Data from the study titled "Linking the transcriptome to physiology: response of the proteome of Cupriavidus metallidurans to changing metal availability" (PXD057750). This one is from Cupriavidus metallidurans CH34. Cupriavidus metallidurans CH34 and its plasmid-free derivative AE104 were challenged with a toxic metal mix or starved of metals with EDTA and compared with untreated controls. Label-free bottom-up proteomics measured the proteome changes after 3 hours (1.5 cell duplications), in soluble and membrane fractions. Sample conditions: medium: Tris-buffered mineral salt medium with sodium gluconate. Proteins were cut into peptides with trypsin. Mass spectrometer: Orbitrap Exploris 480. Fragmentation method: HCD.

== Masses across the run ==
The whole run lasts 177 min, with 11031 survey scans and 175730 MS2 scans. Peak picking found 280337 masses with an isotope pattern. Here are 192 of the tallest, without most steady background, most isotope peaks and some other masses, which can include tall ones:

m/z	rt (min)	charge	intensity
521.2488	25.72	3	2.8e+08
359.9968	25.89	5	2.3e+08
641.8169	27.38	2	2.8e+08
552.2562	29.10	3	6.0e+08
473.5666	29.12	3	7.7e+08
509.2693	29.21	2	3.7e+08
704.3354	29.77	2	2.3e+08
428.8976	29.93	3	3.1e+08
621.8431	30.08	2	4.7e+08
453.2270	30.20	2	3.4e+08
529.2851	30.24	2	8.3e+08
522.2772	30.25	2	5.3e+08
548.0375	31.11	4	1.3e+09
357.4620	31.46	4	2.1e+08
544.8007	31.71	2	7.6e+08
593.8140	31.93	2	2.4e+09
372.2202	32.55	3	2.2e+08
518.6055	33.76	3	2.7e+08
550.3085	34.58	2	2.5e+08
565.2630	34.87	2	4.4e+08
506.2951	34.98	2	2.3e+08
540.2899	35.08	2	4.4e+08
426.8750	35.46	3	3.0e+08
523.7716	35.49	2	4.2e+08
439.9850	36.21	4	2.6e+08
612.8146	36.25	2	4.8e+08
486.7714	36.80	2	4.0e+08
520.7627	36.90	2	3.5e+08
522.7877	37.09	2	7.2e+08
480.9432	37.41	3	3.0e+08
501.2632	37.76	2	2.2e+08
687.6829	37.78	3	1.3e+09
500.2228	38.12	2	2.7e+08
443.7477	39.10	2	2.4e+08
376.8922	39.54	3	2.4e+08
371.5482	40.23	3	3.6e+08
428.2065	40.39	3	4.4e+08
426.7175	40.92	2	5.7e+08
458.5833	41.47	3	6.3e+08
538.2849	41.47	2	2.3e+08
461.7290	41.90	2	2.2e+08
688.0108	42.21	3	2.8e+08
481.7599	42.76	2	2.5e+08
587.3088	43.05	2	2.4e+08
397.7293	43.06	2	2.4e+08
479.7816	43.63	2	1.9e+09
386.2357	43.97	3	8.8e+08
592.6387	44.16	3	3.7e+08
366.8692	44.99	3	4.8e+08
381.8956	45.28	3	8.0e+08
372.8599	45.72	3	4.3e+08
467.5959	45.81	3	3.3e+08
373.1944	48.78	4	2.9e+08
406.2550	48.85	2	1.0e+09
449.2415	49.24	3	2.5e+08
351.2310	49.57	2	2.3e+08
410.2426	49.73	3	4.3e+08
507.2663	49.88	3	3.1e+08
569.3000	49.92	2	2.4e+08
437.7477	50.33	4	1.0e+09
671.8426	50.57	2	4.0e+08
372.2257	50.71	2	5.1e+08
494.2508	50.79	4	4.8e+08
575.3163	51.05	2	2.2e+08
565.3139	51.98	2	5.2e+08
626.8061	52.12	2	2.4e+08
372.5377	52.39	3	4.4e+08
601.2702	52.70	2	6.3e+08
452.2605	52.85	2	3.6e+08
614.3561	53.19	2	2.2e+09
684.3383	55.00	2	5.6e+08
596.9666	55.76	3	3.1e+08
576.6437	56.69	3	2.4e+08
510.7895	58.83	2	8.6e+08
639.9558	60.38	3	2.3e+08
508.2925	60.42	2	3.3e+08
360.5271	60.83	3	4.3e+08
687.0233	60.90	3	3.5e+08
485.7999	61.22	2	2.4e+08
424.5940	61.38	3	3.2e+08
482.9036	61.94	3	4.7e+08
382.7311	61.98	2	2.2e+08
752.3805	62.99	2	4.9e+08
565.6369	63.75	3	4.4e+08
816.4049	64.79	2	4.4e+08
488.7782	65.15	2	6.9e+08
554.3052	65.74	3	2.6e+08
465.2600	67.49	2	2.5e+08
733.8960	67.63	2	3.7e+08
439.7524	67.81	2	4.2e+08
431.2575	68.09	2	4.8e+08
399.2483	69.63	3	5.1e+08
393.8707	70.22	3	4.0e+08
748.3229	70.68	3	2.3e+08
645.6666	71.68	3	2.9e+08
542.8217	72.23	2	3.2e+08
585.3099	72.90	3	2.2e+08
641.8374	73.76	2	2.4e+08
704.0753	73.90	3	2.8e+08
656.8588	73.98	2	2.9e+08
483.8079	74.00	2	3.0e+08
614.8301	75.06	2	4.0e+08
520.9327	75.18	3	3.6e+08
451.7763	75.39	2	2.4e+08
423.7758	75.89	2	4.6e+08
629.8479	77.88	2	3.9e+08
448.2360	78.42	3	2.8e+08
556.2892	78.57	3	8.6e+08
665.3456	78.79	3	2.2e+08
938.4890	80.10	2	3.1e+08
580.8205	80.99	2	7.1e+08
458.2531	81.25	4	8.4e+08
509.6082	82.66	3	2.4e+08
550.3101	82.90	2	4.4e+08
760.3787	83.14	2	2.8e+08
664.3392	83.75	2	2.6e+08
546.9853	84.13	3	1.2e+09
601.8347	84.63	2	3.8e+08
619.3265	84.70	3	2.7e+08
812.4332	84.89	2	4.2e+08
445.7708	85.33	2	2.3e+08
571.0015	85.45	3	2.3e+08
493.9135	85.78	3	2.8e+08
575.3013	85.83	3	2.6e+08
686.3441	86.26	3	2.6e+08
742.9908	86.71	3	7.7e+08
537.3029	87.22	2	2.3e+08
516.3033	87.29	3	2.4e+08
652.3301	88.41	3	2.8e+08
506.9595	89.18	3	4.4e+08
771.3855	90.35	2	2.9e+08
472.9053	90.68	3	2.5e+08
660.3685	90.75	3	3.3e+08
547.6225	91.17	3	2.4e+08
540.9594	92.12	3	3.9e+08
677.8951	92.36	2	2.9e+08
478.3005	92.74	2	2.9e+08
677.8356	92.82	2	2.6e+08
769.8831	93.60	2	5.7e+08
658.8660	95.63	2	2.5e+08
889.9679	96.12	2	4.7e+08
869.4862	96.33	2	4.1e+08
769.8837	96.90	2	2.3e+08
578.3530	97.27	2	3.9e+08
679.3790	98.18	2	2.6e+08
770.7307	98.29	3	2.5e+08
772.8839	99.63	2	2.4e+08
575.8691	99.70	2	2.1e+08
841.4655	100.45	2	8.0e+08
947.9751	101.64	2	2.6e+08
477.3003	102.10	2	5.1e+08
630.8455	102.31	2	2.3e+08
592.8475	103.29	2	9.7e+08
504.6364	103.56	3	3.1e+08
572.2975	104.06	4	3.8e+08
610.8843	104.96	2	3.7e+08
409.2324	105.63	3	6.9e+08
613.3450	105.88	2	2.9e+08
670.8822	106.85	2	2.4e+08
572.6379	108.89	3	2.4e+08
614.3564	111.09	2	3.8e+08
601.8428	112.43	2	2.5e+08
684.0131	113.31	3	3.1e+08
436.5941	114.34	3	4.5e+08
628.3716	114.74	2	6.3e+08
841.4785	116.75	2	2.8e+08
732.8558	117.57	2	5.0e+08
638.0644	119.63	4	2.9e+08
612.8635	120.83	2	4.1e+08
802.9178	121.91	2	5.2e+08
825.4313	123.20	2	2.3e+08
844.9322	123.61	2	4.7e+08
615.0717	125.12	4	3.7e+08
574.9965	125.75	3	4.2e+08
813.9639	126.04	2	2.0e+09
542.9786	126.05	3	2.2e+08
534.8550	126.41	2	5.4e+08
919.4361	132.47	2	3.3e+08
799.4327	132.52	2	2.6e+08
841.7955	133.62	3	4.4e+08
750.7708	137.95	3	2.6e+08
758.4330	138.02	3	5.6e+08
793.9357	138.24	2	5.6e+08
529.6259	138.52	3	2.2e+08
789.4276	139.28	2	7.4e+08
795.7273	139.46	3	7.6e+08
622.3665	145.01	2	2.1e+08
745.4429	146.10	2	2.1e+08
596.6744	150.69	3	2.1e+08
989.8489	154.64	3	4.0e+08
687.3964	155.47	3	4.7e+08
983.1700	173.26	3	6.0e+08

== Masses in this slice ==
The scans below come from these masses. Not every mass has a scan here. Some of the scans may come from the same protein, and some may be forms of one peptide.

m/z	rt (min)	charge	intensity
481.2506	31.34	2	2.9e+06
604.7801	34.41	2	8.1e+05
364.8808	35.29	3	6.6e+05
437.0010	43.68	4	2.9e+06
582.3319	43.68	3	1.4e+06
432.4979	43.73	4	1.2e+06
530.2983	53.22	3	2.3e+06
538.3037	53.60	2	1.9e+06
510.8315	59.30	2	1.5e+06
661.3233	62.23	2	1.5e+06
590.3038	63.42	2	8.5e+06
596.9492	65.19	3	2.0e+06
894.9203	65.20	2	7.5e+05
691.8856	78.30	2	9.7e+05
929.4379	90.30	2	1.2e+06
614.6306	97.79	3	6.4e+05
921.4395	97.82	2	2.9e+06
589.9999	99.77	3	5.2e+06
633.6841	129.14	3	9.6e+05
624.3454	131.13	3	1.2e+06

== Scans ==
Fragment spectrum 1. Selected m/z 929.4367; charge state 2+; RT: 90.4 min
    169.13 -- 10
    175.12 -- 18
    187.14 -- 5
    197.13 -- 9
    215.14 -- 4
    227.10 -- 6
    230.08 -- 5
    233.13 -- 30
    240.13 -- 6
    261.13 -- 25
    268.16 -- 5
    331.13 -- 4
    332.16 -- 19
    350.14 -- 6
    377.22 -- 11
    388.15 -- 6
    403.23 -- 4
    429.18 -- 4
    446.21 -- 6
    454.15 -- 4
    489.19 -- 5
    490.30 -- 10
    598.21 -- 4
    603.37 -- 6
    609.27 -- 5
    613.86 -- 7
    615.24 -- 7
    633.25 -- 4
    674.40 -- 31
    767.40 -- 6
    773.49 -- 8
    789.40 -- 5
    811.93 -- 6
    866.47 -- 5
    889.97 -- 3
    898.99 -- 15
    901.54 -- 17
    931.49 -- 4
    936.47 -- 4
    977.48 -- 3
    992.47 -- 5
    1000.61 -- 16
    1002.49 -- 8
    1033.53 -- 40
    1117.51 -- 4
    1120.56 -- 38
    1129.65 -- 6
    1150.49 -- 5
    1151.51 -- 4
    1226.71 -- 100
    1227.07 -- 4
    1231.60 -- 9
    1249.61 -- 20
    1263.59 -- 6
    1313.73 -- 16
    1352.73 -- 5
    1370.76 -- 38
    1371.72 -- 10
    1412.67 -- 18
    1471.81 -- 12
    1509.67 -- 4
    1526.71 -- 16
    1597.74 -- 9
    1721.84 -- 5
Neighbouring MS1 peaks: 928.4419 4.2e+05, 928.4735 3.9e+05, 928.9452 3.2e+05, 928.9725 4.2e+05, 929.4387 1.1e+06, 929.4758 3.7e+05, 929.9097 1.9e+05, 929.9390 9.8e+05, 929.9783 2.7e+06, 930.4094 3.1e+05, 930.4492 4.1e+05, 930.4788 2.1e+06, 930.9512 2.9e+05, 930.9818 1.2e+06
Assignments:
y1 175.12
y3 403.23
y7 789.40
y8 936.47
y9 1033.53
y10 1120.56
y11 1249.61
y12 1412.67
y13 1526.71
y14 1597.74
b2 261.13
b3 332.16
b4 446.21
b5 609.27
y11-H2O 1231.60
y13-NH3 1509.67
b2-CH4SO 197.13
b3-CH4SO 268.16
b4-NH3 429.18
a2 233.13
Sequences that fit:
- M(+15.99)LANYESPFDATVVER | 0.99
From: Glutamyl-tRNA(Gln) amidotransferase subunit A (gatA, Q1LSE1)
Probably mixed in: GTNDTGSPEVQVALLTTR [z=2] - y3 377.22, b4 388.15, b5 489.19, y4 490.30, b7 633.25, y8 901.54, y9 1000.61, y10 1129.65, y11 1226.71, y12 1313.73, y13 1370.76, y14 1471.81

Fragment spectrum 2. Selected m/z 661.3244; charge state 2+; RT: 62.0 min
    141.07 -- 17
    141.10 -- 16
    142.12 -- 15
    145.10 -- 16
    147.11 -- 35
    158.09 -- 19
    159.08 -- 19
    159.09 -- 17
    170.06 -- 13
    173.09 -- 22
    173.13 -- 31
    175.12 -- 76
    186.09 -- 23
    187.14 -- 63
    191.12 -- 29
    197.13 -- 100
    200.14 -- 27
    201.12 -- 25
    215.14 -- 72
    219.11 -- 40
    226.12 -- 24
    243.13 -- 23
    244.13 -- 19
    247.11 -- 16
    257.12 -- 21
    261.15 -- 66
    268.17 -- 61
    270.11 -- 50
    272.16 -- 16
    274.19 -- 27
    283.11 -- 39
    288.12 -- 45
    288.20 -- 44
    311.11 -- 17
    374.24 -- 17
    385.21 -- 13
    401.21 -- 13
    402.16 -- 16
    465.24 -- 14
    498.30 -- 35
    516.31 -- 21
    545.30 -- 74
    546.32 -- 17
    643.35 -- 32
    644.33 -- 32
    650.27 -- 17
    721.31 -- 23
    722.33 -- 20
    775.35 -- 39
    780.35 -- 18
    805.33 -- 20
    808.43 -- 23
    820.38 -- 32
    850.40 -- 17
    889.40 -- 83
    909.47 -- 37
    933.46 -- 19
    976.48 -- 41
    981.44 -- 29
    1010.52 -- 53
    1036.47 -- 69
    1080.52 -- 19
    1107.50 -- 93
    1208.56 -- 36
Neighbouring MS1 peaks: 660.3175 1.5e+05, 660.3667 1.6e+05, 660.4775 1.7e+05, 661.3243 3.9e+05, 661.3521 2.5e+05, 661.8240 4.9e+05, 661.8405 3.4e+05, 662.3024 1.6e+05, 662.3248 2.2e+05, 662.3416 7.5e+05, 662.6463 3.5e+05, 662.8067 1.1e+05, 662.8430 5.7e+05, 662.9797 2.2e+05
Assignments:
y2 288.20
y5 545.30
y7 775.35
y8 889.40
y9 1036.47
y10 1107.50
y11 1208.56
b2 215.14
b2-H2O 197.13
b3-H2O 268.17
a2 187.14
Sequences that fit:
- ITAFNDDGAERI | 0.98
From: Transcriptional regulator, MarR family (Rmet_3643, Q1LH61)

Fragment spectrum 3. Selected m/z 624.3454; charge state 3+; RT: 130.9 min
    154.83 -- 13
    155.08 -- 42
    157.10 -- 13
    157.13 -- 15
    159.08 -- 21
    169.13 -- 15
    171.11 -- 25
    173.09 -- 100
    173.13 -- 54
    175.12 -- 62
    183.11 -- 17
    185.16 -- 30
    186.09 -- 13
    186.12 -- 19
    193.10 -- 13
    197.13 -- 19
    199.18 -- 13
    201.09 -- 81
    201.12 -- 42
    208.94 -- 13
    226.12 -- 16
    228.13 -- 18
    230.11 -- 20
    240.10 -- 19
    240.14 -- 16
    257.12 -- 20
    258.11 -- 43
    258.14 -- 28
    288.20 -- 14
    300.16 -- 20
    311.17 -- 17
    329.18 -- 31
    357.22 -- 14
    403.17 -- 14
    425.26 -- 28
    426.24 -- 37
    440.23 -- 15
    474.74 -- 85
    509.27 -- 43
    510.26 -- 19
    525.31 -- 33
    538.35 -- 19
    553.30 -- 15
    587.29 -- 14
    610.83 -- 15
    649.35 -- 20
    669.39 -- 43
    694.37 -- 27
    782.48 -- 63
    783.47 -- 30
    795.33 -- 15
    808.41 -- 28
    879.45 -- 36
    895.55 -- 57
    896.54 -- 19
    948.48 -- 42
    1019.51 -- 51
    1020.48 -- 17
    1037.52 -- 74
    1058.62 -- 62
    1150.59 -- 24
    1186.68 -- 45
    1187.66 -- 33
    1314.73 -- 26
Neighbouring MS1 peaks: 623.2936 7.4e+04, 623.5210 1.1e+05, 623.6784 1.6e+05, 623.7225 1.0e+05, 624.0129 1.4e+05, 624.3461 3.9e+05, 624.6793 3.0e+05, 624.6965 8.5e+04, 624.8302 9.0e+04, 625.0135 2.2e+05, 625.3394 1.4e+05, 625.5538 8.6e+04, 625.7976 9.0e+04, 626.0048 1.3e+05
Assignments:
y1 175.12
y2 288.20
y3 425.26
y4 538.35
y5 669.39
y6 782.48
y7 895.55
y8 1058.62
y9 1186.68
y10 1314.73
b2 201.09
b3 258.11
y10-NH3^2 649.35
b3-H2O 240.10
a2 173.09
a3 230.11
internal-GVT-H2O 240.14
internal-GVT 258.14
internal-TVQ-H2O 311.17
internal-TVQ 329.18
Sequences that fit:
- AEGVTVQQYLLMLHIR | 0.99
From: Transcriptional regulator, MarR family (Rmet_3643, Q1LH61)

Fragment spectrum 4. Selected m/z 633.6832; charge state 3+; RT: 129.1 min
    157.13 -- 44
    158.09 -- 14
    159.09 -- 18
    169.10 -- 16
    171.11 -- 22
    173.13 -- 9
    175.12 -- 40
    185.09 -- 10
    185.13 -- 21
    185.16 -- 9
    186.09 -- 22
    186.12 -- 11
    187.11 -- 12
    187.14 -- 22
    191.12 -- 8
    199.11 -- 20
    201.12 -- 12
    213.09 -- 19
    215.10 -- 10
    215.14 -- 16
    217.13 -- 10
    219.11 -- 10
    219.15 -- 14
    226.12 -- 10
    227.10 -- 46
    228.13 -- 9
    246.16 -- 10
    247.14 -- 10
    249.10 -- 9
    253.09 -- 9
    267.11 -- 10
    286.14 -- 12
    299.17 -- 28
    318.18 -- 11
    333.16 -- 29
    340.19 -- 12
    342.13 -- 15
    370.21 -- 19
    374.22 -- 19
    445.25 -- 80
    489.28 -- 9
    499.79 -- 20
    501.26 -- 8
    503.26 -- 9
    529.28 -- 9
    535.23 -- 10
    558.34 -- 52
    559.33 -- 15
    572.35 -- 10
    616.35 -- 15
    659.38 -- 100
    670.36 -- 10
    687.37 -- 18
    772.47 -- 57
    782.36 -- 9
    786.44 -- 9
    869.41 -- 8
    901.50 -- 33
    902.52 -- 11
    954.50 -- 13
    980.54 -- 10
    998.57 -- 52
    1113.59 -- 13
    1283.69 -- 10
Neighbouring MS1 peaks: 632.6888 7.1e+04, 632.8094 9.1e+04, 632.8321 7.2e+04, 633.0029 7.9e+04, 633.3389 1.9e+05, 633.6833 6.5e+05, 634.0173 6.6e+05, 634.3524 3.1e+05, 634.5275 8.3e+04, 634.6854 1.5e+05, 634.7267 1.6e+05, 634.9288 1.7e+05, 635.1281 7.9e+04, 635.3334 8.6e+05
Assignments:
y1 175.12
y2 246.16
y3 374.22
y4 445.25
y5 558.34
y6 659.38
y7 772.47
y8 901.50
y9 998.57
y9^2 499.79
y10 1113.59
y12 1283.69
b2 185.13
b3 299.17
b4 370.21
b6 616.35
b7 687.37
b8 786.44
y1-NH3 158.09
y9-H2O 980.54
b7-NH3 670.36
a2 157.13
internal-VA 171.11
internal-DP-CO 185.09
internal-NA 186.09
internal-VD-CO 187.11
internal-LT-CO 187.14
internal-AF-CO 191.12
internal-PE-CO 199.11
internal-DP 213.09
internal-VD 215.10
internal-LT 215.14
internal-AF 219.11
internal-FV-CO 219.15
internal-PE 227.10
internal-LN 228.13
internal-FV 247.14
internal-AVD 286.14
internal-AFV 318.18
internal-NAF 333.16
internal-PEL 340.19
internal-DPE 342.13
Sequences that fit:
- ALNAFVAVDPELTLAQAR | 0.99
From: Glutamyl-tRNA(Gln) amidotransferase subunit A (gatA, Q1LSE1)

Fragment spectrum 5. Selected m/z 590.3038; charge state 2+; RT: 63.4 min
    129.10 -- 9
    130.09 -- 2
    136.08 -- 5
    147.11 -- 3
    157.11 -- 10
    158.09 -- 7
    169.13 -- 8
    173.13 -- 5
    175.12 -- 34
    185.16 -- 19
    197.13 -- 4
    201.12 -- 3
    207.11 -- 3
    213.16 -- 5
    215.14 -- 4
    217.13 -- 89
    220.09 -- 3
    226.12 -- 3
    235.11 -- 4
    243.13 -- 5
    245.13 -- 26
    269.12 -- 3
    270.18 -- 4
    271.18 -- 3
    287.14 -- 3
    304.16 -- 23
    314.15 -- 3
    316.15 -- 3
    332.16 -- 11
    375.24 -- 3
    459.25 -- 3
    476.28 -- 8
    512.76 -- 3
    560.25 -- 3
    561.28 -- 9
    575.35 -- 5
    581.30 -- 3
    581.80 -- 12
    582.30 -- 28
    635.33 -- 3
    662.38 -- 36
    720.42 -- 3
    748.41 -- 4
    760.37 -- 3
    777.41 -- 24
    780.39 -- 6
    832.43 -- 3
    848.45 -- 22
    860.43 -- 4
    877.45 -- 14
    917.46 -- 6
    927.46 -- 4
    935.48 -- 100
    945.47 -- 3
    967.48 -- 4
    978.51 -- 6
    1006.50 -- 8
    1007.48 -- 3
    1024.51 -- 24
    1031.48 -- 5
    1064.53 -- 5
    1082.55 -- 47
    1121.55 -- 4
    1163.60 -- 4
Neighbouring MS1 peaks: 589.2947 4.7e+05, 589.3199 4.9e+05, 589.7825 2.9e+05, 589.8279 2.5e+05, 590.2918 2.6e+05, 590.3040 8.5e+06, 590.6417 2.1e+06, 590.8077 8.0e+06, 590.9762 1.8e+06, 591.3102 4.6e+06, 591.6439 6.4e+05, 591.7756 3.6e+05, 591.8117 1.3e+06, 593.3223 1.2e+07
Assignments:
y1 175.12
y3 375.24
y4 476.28
y5 575.35
y6 662.38
y7 777.41
y8 848.45
y9 935.48
y10 1082.55
b2 245.13
b3 332.16
y1-H2O 157.11
y1-NH3 158.09
y2-NH3 271.18
y4-NH3 459.25
y9-H2O 917.46
y10-H2O 1064.53
b3-H2O 314.15
a2 217.13
a3 304.16
prec-H2O^2 581.30
internal-VT-CO 173.13
internal-VT 201.12
internal-FS-CO 207.11
internal-FS 235.11
Sequences that fit:
- PFSADSVTSLR | 0.99
From: Glutamyl-tRNA(Gln) amidotransferase subunit A (gatA, Q1LSE1)
Probably mixed in: RPFFSLEER [z=2] - b5 635.33, b6 748.41, y6 780.39, b7 877.45, y7 927.46, b8 1006.50, y8 1024.51

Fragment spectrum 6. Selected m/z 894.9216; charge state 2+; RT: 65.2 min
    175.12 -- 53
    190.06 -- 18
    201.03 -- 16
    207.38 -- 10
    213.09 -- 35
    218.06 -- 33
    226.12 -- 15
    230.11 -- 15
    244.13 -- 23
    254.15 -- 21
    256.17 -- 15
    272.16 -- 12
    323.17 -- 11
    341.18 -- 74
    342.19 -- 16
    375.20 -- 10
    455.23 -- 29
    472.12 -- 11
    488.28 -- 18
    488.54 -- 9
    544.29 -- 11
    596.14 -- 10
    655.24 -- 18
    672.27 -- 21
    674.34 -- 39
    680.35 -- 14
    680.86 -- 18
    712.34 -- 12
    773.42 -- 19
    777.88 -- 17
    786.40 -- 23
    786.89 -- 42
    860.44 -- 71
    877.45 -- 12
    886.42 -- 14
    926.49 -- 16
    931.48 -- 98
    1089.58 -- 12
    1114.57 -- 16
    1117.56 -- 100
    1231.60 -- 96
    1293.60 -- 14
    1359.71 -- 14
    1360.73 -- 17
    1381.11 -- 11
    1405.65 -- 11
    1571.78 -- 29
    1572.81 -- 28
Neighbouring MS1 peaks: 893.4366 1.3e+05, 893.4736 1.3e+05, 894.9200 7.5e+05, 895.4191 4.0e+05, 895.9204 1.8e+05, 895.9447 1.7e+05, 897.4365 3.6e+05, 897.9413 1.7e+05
Assignments:
y1 175.12
y3 375.20
y4 488.28
y6 674.34
y8 860.44
y9 931.48
y10 1117.56
y11 1231.60
y12^2 680.35
y14 1571.78
y14^2 786.40
b2 218.06
b6 672.27
y14-NH3^2 777.88
a2 190.06
internal-PD 213.09
internal-DK 244.13
internal-PDK 341.18
internal-PDKN 455.23
internal-PDKNWA 712.34
y14^2 isotope 786.89
Sequences that fit:
- GC(+57.02)PDKNWASVGELAER | 0.99
From: Transcriptional regulator, MarR family (Rmet_3643, Q1LH61)

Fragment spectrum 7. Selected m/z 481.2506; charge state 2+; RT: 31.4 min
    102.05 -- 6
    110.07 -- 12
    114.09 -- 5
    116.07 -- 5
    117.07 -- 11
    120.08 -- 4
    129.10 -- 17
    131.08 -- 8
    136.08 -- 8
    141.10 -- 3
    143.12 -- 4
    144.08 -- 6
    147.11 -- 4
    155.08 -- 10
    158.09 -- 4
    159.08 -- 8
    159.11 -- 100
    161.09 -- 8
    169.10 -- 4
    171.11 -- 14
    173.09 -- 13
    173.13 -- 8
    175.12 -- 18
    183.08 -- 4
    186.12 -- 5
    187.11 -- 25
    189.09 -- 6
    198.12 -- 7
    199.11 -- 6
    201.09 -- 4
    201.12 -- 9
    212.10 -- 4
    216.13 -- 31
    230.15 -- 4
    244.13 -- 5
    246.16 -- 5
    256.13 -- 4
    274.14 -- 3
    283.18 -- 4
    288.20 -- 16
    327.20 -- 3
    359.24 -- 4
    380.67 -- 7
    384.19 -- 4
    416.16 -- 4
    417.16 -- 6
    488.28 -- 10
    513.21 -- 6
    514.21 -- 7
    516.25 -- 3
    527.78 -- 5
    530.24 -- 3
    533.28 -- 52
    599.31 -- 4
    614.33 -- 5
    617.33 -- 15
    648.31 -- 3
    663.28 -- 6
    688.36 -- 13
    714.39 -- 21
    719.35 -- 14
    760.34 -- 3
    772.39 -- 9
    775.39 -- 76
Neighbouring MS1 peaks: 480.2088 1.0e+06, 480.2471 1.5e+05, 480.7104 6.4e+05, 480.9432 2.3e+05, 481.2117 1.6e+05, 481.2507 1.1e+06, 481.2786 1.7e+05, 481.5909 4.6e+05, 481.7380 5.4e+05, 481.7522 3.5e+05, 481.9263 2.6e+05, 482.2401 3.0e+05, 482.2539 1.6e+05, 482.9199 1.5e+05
Assignments:
y1 175.12
y2 246.16
y3 359.24
y4 488.28
y5 617.33
y6 688.36
y7 775.39
b2 187.11
b3 274.14
y1-NH3 158.09
b2-H2O 169.10
b3-H2O 256.13
a2 159.11
internal-SA-CO 131.08
internal-SA 159.08
internal-AE-CO 173.09
internal-AE-H2O 183.08
internal-AE 201.09
internal-SAEE 417.16
imm(E) 102.05
Sequences that fit:
- SVSAEELAR | 0.99
From: Glutamyl-tRNA(Gln) amidotransferase subunit A (gatA, Q1LSE1)

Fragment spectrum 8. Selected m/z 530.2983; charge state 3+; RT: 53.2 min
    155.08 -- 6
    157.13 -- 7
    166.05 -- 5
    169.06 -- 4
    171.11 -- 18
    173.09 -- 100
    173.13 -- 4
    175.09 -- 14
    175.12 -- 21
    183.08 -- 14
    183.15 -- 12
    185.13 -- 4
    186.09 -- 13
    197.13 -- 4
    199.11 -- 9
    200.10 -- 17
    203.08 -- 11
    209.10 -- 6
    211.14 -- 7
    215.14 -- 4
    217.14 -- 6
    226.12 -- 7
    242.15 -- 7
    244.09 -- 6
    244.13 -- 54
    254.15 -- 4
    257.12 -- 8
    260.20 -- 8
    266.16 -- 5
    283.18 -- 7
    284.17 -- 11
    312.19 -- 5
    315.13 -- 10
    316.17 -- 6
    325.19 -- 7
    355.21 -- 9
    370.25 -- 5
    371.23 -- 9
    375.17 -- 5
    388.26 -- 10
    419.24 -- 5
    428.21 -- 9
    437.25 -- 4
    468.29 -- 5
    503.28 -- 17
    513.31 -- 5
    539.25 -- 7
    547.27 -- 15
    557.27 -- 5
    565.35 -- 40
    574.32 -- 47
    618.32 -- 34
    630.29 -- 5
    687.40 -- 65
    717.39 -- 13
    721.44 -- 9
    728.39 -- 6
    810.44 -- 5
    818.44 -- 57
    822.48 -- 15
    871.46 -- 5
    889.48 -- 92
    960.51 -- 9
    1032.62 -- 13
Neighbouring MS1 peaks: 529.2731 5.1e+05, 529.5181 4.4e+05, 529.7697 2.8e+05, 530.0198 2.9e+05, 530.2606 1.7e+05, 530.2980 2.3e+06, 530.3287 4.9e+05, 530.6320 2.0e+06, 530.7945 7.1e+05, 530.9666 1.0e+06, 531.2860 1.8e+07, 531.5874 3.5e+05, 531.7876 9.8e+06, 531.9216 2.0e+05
Assignments:
y2 284.17
y3 355.21
y4 468.29
y5 565.35
y5^2 283.18
y7 721.44
y8 822.48
y10 1032.62
b2 200.10
b3 257.12
b6 557.27
y2-H2O 266.16
b2-NH3 183.08
b6-H2O 539.25
Sequences that fit:
- AQGQATPLTGVPIAHK | 0.99
From: Glutamyl-tRNA(Gln) amidotransferase subunit A (gatA, Q1LSE1)
Probably mixed in: TAAMLADQLK [z=2] - b2 173.09, b3 244.13, y2 260.20, b4 375.17, y3 388.26, y4 503.28, y5 574.32, y6 687.40, y7 818.44, y8 889.48, y9 960.51

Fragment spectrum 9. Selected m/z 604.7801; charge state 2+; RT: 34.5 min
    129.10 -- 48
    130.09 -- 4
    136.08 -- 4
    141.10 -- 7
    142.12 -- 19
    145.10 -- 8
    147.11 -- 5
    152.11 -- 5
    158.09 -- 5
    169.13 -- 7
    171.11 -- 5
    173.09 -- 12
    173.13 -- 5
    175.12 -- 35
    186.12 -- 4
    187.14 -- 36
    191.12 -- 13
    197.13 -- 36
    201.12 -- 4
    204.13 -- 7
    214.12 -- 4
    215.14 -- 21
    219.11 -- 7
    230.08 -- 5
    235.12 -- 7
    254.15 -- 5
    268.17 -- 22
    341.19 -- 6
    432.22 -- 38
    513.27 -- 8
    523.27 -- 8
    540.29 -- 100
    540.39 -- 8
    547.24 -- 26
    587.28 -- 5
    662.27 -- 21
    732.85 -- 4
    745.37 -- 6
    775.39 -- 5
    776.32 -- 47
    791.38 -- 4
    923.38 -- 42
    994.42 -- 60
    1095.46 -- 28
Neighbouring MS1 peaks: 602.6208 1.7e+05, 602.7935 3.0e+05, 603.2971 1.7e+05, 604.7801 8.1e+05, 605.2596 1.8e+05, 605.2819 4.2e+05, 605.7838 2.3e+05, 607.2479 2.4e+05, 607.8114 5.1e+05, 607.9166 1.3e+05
Against scan 2, this peptide measures about 113.09 Da lighter. Shared peaks include scan 2's b2. Shifted by that mass: scan 2's y2 to 175.12 (y1 here), y5 to 432.22 (y4 here), y7 to 662.27 (y6 here), y8 to 776.32 (y7 here), y9 to 923.38 (y8 here).
Assignments:
y1 175.12
y4 432.22
y5 547.24
y6 662.27
y7 776.32
y8 923.38
y9 994.42
y10 1095.46
b2 215.14
y1-NH3 158.09
b2-H2O 197.13
b3-H2O 268.17
a2 187.14
internal-TA-CO 145.10
internal-TA 173.09
internal-AF-CO 191.12
internal-AF 219.11
internal-ND 230.08
Sequences that fit:
- ITAFNDDGAER | 0.99
From: Transcriptional regulator, MarR family (Rmet_3643, Q1LH61)

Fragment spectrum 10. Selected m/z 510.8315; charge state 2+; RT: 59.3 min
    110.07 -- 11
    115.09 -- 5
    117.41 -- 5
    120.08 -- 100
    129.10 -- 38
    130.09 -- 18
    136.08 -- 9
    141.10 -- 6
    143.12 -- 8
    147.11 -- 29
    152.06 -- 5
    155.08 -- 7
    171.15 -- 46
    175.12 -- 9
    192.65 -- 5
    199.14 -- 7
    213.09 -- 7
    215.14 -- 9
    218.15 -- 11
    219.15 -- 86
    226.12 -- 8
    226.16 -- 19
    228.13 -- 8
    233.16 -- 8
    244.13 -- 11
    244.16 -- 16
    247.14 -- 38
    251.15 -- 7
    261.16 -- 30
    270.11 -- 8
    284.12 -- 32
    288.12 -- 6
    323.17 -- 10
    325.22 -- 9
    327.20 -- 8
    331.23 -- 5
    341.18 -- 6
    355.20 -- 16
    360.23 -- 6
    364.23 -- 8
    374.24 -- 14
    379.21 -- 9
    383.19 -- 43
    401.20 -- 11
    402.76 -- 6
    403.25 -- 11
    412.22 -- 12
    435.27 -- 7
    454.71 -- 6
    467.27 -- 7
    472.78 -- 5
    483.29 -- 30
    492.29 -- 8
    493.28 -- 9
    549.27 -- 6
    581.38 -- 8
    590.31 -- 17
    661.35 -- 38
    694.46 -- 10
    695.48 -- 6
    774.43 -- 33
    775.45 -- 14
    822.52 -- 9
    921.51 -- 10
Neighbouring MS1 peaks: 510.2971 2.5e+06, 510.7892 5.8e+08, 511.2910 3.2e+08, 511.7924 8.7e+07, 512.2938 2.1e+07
Assignments:
y1 147.11
y2 218.15
y3 331.23
y5 581.38
y6 694.46
y7 822.52
b2 199.14
b3 327.20
y1-H2O 129.10
y1-NH3 130.09
y7-NH3^2 403.25
a2 171.15
imm(H) 110.07
Sequences that fit:
- VVQIHLLAK | 0.99
From: Transcriptional regulator, MarR family (Rmet_3643, Q1LH61)
Probably mixed in: VFLASEINK [z=2] - b2 247.14, y2 261.16, b3 360.23, y3 374.24, y5 590.31, y6 661.35, y8 921.51

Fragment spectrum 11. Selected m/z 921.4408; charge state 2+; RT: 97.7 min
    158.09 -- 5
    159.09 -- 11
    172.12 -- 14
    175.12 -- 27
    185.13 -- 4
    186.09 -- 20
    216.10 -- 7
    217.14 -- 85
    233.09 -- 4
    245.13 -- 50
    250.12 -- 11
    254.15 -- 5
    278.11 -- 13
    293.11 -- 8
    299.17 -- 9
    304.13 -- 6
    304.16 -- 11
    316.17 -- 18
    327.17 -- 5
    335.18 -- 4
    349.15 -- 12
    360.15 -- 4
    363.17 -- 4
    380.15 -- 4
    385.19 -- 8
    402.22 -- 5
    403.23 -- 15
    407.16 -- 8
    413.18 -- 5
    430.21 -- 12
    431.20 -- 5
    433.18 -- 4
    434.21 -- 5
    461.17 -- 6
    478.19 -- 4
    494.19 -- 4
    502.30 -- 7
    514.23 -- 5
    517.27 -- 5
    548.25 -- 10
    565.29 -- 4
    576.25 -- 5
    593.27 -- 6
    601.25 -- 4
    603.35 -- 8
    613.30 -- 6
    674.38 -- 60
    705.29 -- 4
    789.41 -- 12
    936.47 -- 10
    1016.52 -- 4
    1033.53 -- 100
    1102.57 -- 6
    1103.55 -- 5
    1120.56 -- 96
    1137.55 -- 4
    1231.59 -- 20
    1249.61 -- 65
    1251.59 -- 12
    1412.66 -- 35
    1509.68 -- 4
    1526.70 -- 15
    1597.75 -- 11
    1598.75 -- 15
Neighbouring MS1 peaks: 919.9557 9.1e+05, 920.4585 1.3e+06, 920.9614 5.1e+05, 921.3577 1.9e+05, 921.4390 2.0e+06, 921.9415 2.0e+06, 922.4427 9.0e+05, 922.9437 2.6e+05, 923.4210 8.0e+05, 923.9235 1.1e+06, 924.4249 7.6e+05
Compared with scan 1, this peptide measures about 15.99 Da lighter. Recurring here: that scan's y7, y8, y9, y10, y11, y12, y13 and y14. Shifted by that mass: scan 1's b2 to 245.13, b3 to 316.17, b4 to 430.21, b5 to 593.27.
Assignments:
y1 175.12
y2 304.16
y3 403.23
y4 502.30
y5 603.35
y6 674.38
y7 789.41
y8 936.47
y9 1033.53
y9^2 517.27
y10 1120.56
y11 1249.61
y12 1412.66
y13 1526.70
y14 1597.75
b2 245.13
b3 316.17
b4 430.21
b5 593.27
y1-NH3 158.09
y11-H2O 1231.59
y13-NH3 1509.68
b4-NH3 413.18
b5-NH3 576.25
b6-NH3 705.29
a2 217.14
a4 402.22
internal-LA 185.13
internal-AN 186.09
internal-NY-CO 250.12
internal-NY 278.11
internal-YE 293.11
internal-LAN 299.17
internal-ANY 349.15
internal-PFD 360.15
internal-NYE 407.16
internal-ANYE 478.19
internal-NYES 494.19
y14 isotope 1598.75
Sequences that fit:
- MLANYESPFDATVVER | 0.99
From: Glutamyl-tRNA(Gln) amidotransferase subunit A (gatA, Q1LSE1)

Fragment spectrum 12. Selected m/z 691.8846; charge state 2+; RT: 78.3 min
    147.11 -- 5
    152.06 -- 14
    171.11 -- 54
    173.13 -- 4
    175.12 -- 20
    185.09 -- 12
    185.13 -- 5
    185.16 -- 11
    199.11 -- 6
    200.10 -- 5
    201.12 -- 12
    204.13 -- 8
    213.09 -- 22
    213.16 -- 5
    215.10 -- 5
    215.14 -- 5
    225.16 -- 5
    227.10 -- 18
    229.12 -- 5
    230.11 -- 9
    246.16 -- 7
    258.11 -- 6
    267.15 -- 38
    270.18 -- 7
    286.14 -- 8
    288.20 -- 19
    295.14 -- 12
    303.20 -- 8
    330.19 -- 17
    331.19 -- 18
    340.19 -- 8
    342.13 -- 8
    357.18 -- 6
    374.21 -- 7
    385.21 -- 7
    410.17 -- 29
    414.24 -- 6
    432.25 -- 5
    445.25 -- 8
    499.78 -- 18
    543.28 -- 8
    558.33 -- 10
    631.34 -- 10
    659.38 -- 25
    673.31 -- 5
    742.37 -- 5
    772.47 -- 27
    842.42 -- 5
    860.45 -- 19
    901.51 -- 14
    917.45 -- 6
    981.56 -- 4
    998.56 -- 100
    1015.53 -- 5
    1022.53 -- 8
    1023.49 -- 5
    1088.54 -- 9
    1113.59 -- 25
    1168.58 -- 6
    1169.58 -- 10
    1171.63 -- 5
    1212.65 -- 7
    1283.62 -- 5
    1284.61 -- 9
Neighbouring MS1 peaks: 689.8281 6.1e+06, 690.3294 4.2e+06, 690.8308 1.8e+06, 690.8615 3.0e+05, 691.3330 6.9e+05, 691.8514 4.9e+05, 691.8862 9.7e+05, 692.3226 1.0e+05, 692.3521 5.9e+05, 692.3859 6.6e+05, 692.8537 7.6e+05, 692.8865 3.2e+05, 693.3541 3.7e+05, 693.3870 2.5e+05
Compared with scan 4, the neutral mass is about 516.27 Da lighter. Shared peaks include that scan's y4, y5, y6, y7, y8, y9, y9^2 and y10.
Assignments:
y1 175.12
y2 246.16
y3 374.21
y4 445.25
y5 558.33
y6 659.38
y6^2 330.19
y7 772.47
y8 901.51
y9 998.56
y9^2 499.78
y10 1113.59
y11 1212.65
b2 171.11
b3 270.18
b4 385.21
internal-DP-CO 185.09
internal-LA 185.13
internal-PE-CO 199.11
internal-AQ 200.10
internal-DP 213.09
internal-VD 215.10
internal-LT 215.14
internal-PE 227.10
internal-AVD 286.14
internal-PEL 340.19
internal-DPE 342.13
internal-TLAQ 414.24
Sequences that fit:
- VAVDPELTLAQAR | 0.99
From: Glutamyl-tRNA(Gln) amidotransferase subunit A (gatA, Q1LSE1)

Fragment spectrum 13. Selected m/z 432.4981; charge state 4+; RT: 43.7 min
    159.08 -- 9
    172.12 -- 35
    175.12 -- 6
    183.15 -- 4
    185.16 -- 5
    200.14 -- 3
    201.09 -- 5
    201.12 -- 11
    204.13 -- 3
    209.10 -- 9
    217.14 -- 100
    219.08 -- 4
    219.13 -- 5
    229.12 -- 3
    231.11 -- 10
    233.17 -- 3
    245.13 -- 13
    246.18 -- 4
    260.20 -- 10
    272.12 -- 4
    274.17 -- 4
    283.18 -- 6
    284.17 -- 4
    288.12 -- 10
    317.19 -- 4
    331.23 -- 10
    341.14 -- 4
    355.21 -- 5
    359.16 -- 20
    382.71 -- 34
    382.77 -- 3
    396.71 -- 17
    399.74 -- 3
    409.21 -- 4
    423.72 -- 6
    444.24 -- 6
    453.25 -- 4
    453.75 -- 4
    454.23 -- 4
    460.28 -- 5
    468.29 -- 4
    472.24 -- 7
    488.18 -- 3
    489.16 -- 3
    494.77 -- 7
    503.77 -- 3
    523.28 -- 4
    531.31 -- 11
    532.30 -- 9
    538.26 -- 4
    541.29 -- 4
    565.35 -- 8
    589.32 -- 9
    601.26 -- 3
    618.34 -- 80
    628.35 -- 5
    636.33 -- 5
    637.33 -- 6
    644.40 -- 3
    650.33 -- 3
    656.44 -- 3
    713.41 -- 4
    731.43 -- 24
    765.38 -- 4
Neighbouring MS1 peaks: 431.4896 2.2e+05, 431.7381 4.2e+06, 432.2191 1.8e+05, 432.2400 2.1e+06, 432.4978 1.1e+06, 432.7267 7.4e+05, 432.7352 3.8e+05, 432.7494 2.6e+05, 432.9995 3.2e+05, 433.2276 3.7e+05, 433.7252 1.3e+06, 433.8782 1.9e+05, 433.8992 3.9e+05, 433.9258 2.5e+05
Assignments:
y2 284.17
y3 355.21
y4 468.29
y5 565.35
y5^2 283.18
b5 541.29
b8^2 396.71
b9^2 453.25
b10^2 503.77
b9-H2O^2 444.24
b10-H2O^2 494.77
b9^2 isotope 453.75
Sequences that fit:
- RAQGQAT(-18.01)PLTGVPIAHK | 0.35
From: Glutamyl-tRNA(Gln) amidotransferase subunit A (gatA, Q1LSE1), if the peptide is right

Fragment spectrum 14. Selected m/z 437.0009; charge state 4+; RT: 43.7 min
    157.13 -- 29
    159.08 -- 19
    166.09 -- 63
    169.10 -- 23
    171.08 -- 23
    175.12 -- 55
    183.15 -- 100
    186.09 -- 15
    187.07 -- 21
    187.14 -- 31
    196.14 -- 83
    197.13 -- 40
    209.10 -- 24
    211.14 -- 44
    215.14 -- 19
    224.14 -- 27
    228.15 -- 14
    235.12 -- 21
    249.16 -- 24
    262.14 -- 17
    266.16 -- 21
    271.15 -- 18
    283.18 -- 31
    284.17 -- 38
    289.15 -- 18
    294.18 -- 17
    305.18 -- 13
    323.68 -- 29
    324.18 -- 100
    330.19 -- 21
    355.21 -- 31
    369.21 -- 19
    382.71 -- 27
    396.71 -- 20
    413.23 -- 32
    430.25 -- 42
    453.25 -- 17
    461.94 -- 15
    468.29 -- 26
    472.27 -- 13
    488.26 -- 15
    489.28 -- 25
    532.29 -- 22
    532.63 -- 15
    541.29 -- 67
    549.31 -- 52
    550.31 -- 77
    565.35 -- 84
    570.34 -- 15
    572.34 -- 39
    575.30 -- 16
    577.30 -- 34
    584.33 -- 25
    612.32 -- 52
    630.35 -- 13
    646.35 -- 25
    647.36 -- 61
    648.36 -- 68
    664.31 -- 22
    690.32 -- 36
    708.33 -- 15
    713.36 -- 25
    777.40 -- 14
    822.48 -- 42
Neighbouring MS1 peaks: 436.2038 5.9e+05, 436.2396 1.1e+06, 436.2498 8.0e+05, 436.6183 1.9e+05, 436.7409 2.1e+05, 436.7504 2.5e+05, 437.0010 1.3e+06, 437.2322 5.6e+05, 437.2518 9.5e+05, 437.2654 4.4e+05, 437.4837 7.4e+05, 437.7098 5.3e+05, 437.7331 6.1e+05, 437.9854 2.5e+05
Relative to scan 8, the neutral mass is about 156.10 Da heavier. The peaks in common include that scan's y2, y3, y4, y5, y5^2 and y8. Moved by the same mass: that scan's b3 to 413.23 (b4 here), b6 to 713.36 (b7 here).
Assignments:
y2 284.17
y3 355.21
y4 468.29
y5 565.35
y5^2 283.18
y8 822.48
b2 228.15
b4 413.23
b5 541.29
b5^2 271.15
b6 612.32
b7 713.36
y2-H2O 266.16
b5-H2O^2 262.14
b8-H2O^2 396.71
b9-H2O^2 453.25
b11-H2O^2 532.29
b13-H2O^2 630.35
a6 584.33
internal-PLTG 369.21
Sequences that fit:
- RAQGQATPLTGVPIAHK | 0.99
From: Glutamyl-tRNA(Gln) amidotransferase subunit A (gatA, Q1LSE1)

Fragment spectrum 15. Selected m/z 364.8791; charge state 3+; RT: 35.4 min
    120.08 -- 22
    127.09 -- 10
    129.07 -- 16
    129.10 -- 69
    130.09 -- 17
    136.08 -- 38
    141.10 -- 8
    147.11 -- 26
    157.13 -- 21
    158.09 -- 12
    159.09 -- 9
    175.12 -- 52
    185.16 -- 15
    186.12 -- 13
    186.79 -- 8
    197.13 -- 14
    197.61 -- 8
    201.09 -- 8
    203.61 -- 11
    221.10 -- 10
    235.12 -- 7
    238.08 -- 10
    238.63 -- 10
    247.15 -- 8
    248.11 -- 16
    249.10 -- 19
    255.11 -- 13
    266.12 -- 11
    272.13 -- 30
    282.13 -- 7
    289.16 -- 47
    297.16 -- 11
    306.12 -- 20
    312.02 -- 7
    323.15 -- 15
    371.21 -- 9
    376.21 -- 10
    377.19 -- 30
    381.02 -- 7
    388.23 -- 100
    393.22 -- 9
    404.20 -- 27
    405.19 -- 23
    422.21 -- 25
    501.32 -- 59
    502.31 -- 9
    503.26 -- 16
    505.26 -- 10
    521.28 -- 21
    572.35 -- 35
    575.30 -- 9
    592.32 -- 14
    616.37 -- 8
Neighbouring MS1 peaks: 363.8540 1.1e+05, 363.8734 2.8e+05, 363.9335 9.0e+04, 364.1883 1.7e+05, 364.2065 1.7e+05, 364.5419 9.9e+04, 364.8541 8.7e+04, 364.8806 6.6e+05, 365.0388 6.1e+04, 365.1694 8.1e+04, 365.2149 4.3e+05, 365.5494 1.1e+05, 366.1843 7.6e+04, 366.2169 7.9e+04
Assignments:
y1 175.12
y2 289.16
y3 388.23
y4 501.32
y5 572.35
b2 266.12
b3 323.15
b4 422.21
b5 521.28
b6 592.32
y1-NH3 158.09
y2-NH3 272.13
y3-NH3 371.21
b2-H2O 248.11
b2-NH3 249.10
b3-NH3 306.12
b4-H2O 404.20
b4-NH3 405.19
b5-H2O 503.26
b6-NH3 575.30
Sequences that fit:
- QHGVVALVNR | 0.99
From: Transcriptional regulator, MarR family (Rmet_3643, Q1LH61)

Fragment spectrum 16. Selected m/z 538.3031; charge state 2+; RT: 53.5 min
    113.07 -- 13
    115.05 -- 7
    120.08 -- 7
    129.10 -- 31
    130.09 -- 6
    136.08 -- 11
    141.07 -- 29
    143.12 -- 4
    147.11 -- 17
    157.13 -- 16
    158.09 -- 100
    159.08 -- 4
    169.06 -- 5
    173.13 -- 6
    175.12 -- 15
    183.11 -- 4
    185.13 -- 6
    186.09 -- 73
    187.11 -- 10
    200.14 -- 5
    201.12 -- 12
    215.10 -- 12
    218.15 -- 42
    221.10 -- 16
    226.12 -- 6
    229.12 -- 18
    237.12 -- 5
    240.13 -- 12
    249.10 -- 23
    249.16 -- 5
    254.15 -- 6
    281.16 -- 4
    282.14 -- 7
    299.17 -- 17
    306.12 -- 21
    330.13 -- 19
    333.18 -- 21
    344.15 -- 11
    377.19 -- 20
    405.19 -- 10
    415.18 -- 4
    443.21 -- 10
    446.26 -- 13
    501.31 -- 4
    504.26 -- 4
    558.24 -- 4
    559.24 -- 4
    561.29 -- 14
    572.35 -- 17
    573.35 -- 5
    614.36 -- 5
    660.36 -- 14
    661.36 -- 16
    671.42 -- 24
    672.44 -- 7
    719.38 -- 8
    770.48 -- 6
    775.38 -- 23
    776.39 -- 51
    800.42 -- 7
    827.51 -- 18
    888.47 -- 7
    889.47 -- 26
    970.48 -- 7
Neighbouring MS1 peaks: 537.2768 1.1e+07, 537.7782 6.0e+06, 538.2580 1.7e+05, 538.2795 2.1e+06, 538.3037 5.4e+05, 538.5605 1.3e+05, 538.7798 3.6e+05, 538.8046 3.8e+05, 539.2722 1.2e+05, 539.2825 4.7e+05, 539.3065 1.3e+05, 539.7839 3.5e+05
Relative to scan 15, this peptide measures about 17.02 Da lighter. Shared peaks include scan 15's y1, y4 and y5. Shifted by that mass: that scan's b2 to 249.10, b3 to 306.12, b4 to 405.19, b5 to 504.26.
Assignments:
y1 175.12
y4 501.31
y5 572.35
y6 671.42
y7 770.48
y8 827.51
b2 249.10
b3 306.12
b4 405.19
b5 504.26
y1-NH3 158.09
a2 221.10
a4 377.19
Sequences that fit:
- (-17.03)-QHGVVALVNR | 0.99
From: Transcriptional regulator, MarR family (Rmet_3643, Q1LH61)
Probably mixed in: NAIDVDLDAK [z=2] - y1 147.11, b2 186.09, y2 218.15, b3 299.17, y3 333.18, y4 446.26, y5 561.29, y6 660.36, y7 775.38, y8 888.47

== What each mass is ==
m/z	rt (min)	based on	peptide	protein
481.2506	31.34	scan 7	SVSAEELAR	gatA
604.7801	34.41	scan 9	ITAFNDDGAER	Transcriptional regulator, MarR family (Q1LH61)
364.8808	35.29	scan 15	QHGVVALVNR	Transcriptional regulator, MarR family (Q1LH61)
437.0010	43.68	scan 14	RAQGQATPLTGVPIAHK	gatA
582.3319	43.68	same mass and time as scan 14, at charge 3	RAQGQATPLTGVPIAHK	gatA
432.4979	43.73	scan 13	RAQGQAT(-18.01)PLTGVPIAHK (only a guess)	gatA, if the peptide is right
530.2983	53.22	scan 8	AQGQATPLTGVPIAHK	gatA
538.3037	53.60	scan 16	(-17.03)-QHGVVALVNR	Transcriptional regulator, MarR family (Q1LH61)
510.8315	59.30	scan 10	VVQIHLLAK	Transcriptional regulator, MarR family (Q1LH61)
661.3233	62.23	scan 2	ITAFNDDGAERI	Transcriptional regulator, MarR family (Q1LH61)
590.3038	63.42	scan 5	PFSADSVTSLR	gatA
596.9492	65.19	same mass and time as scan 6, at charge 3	GC(+57.02)PDKNWASVGELAER	Transcriptional regulator, MarR family (Q1LH61)
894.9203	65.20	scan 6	GC(+57.02)PDKNWASVGELAER	Transcriptional regulator, MarR family (Q1LH61)
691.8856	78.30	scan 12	VAVDPELTLAQAR	gatA
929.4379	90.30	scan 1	M(+15.99)LANYESPFDATVVER	gatA
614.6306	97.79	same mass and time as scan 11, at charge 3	MLANYESPFDATVVER	gatA
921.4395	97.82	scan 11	MLANYESPFDATVVER	gatA
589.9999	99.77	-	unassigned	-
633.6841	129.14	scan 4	ALNAFVAVDPELTLAQAR	gatA
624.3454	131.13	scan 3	AEGVTVQQYLLMLHIR	Transcriptional regulator, MarR family (Q1LH61)

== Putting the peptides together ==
- Scans 1, 4, 5, 7, 8, 11, 12 and 14: 7 peptides of Glutamyl-tRNA(Gln) amidotransferase subunit A (gatA, Q1LSE1). These scans cover residues 2-12, 22-30, 41-58, 64-80 and 96-111 of its 499 residues. Scan 13 may belong here too.
- Scans 2, 3, 6, 9, 10, 15 and 16: 6 peptides of Transcriptional regulator, MarR family (Rmet_3643, Q1LH61). These scans cover residues 59-90, 95-104, 122-130 and 158-169 of its 169 residues.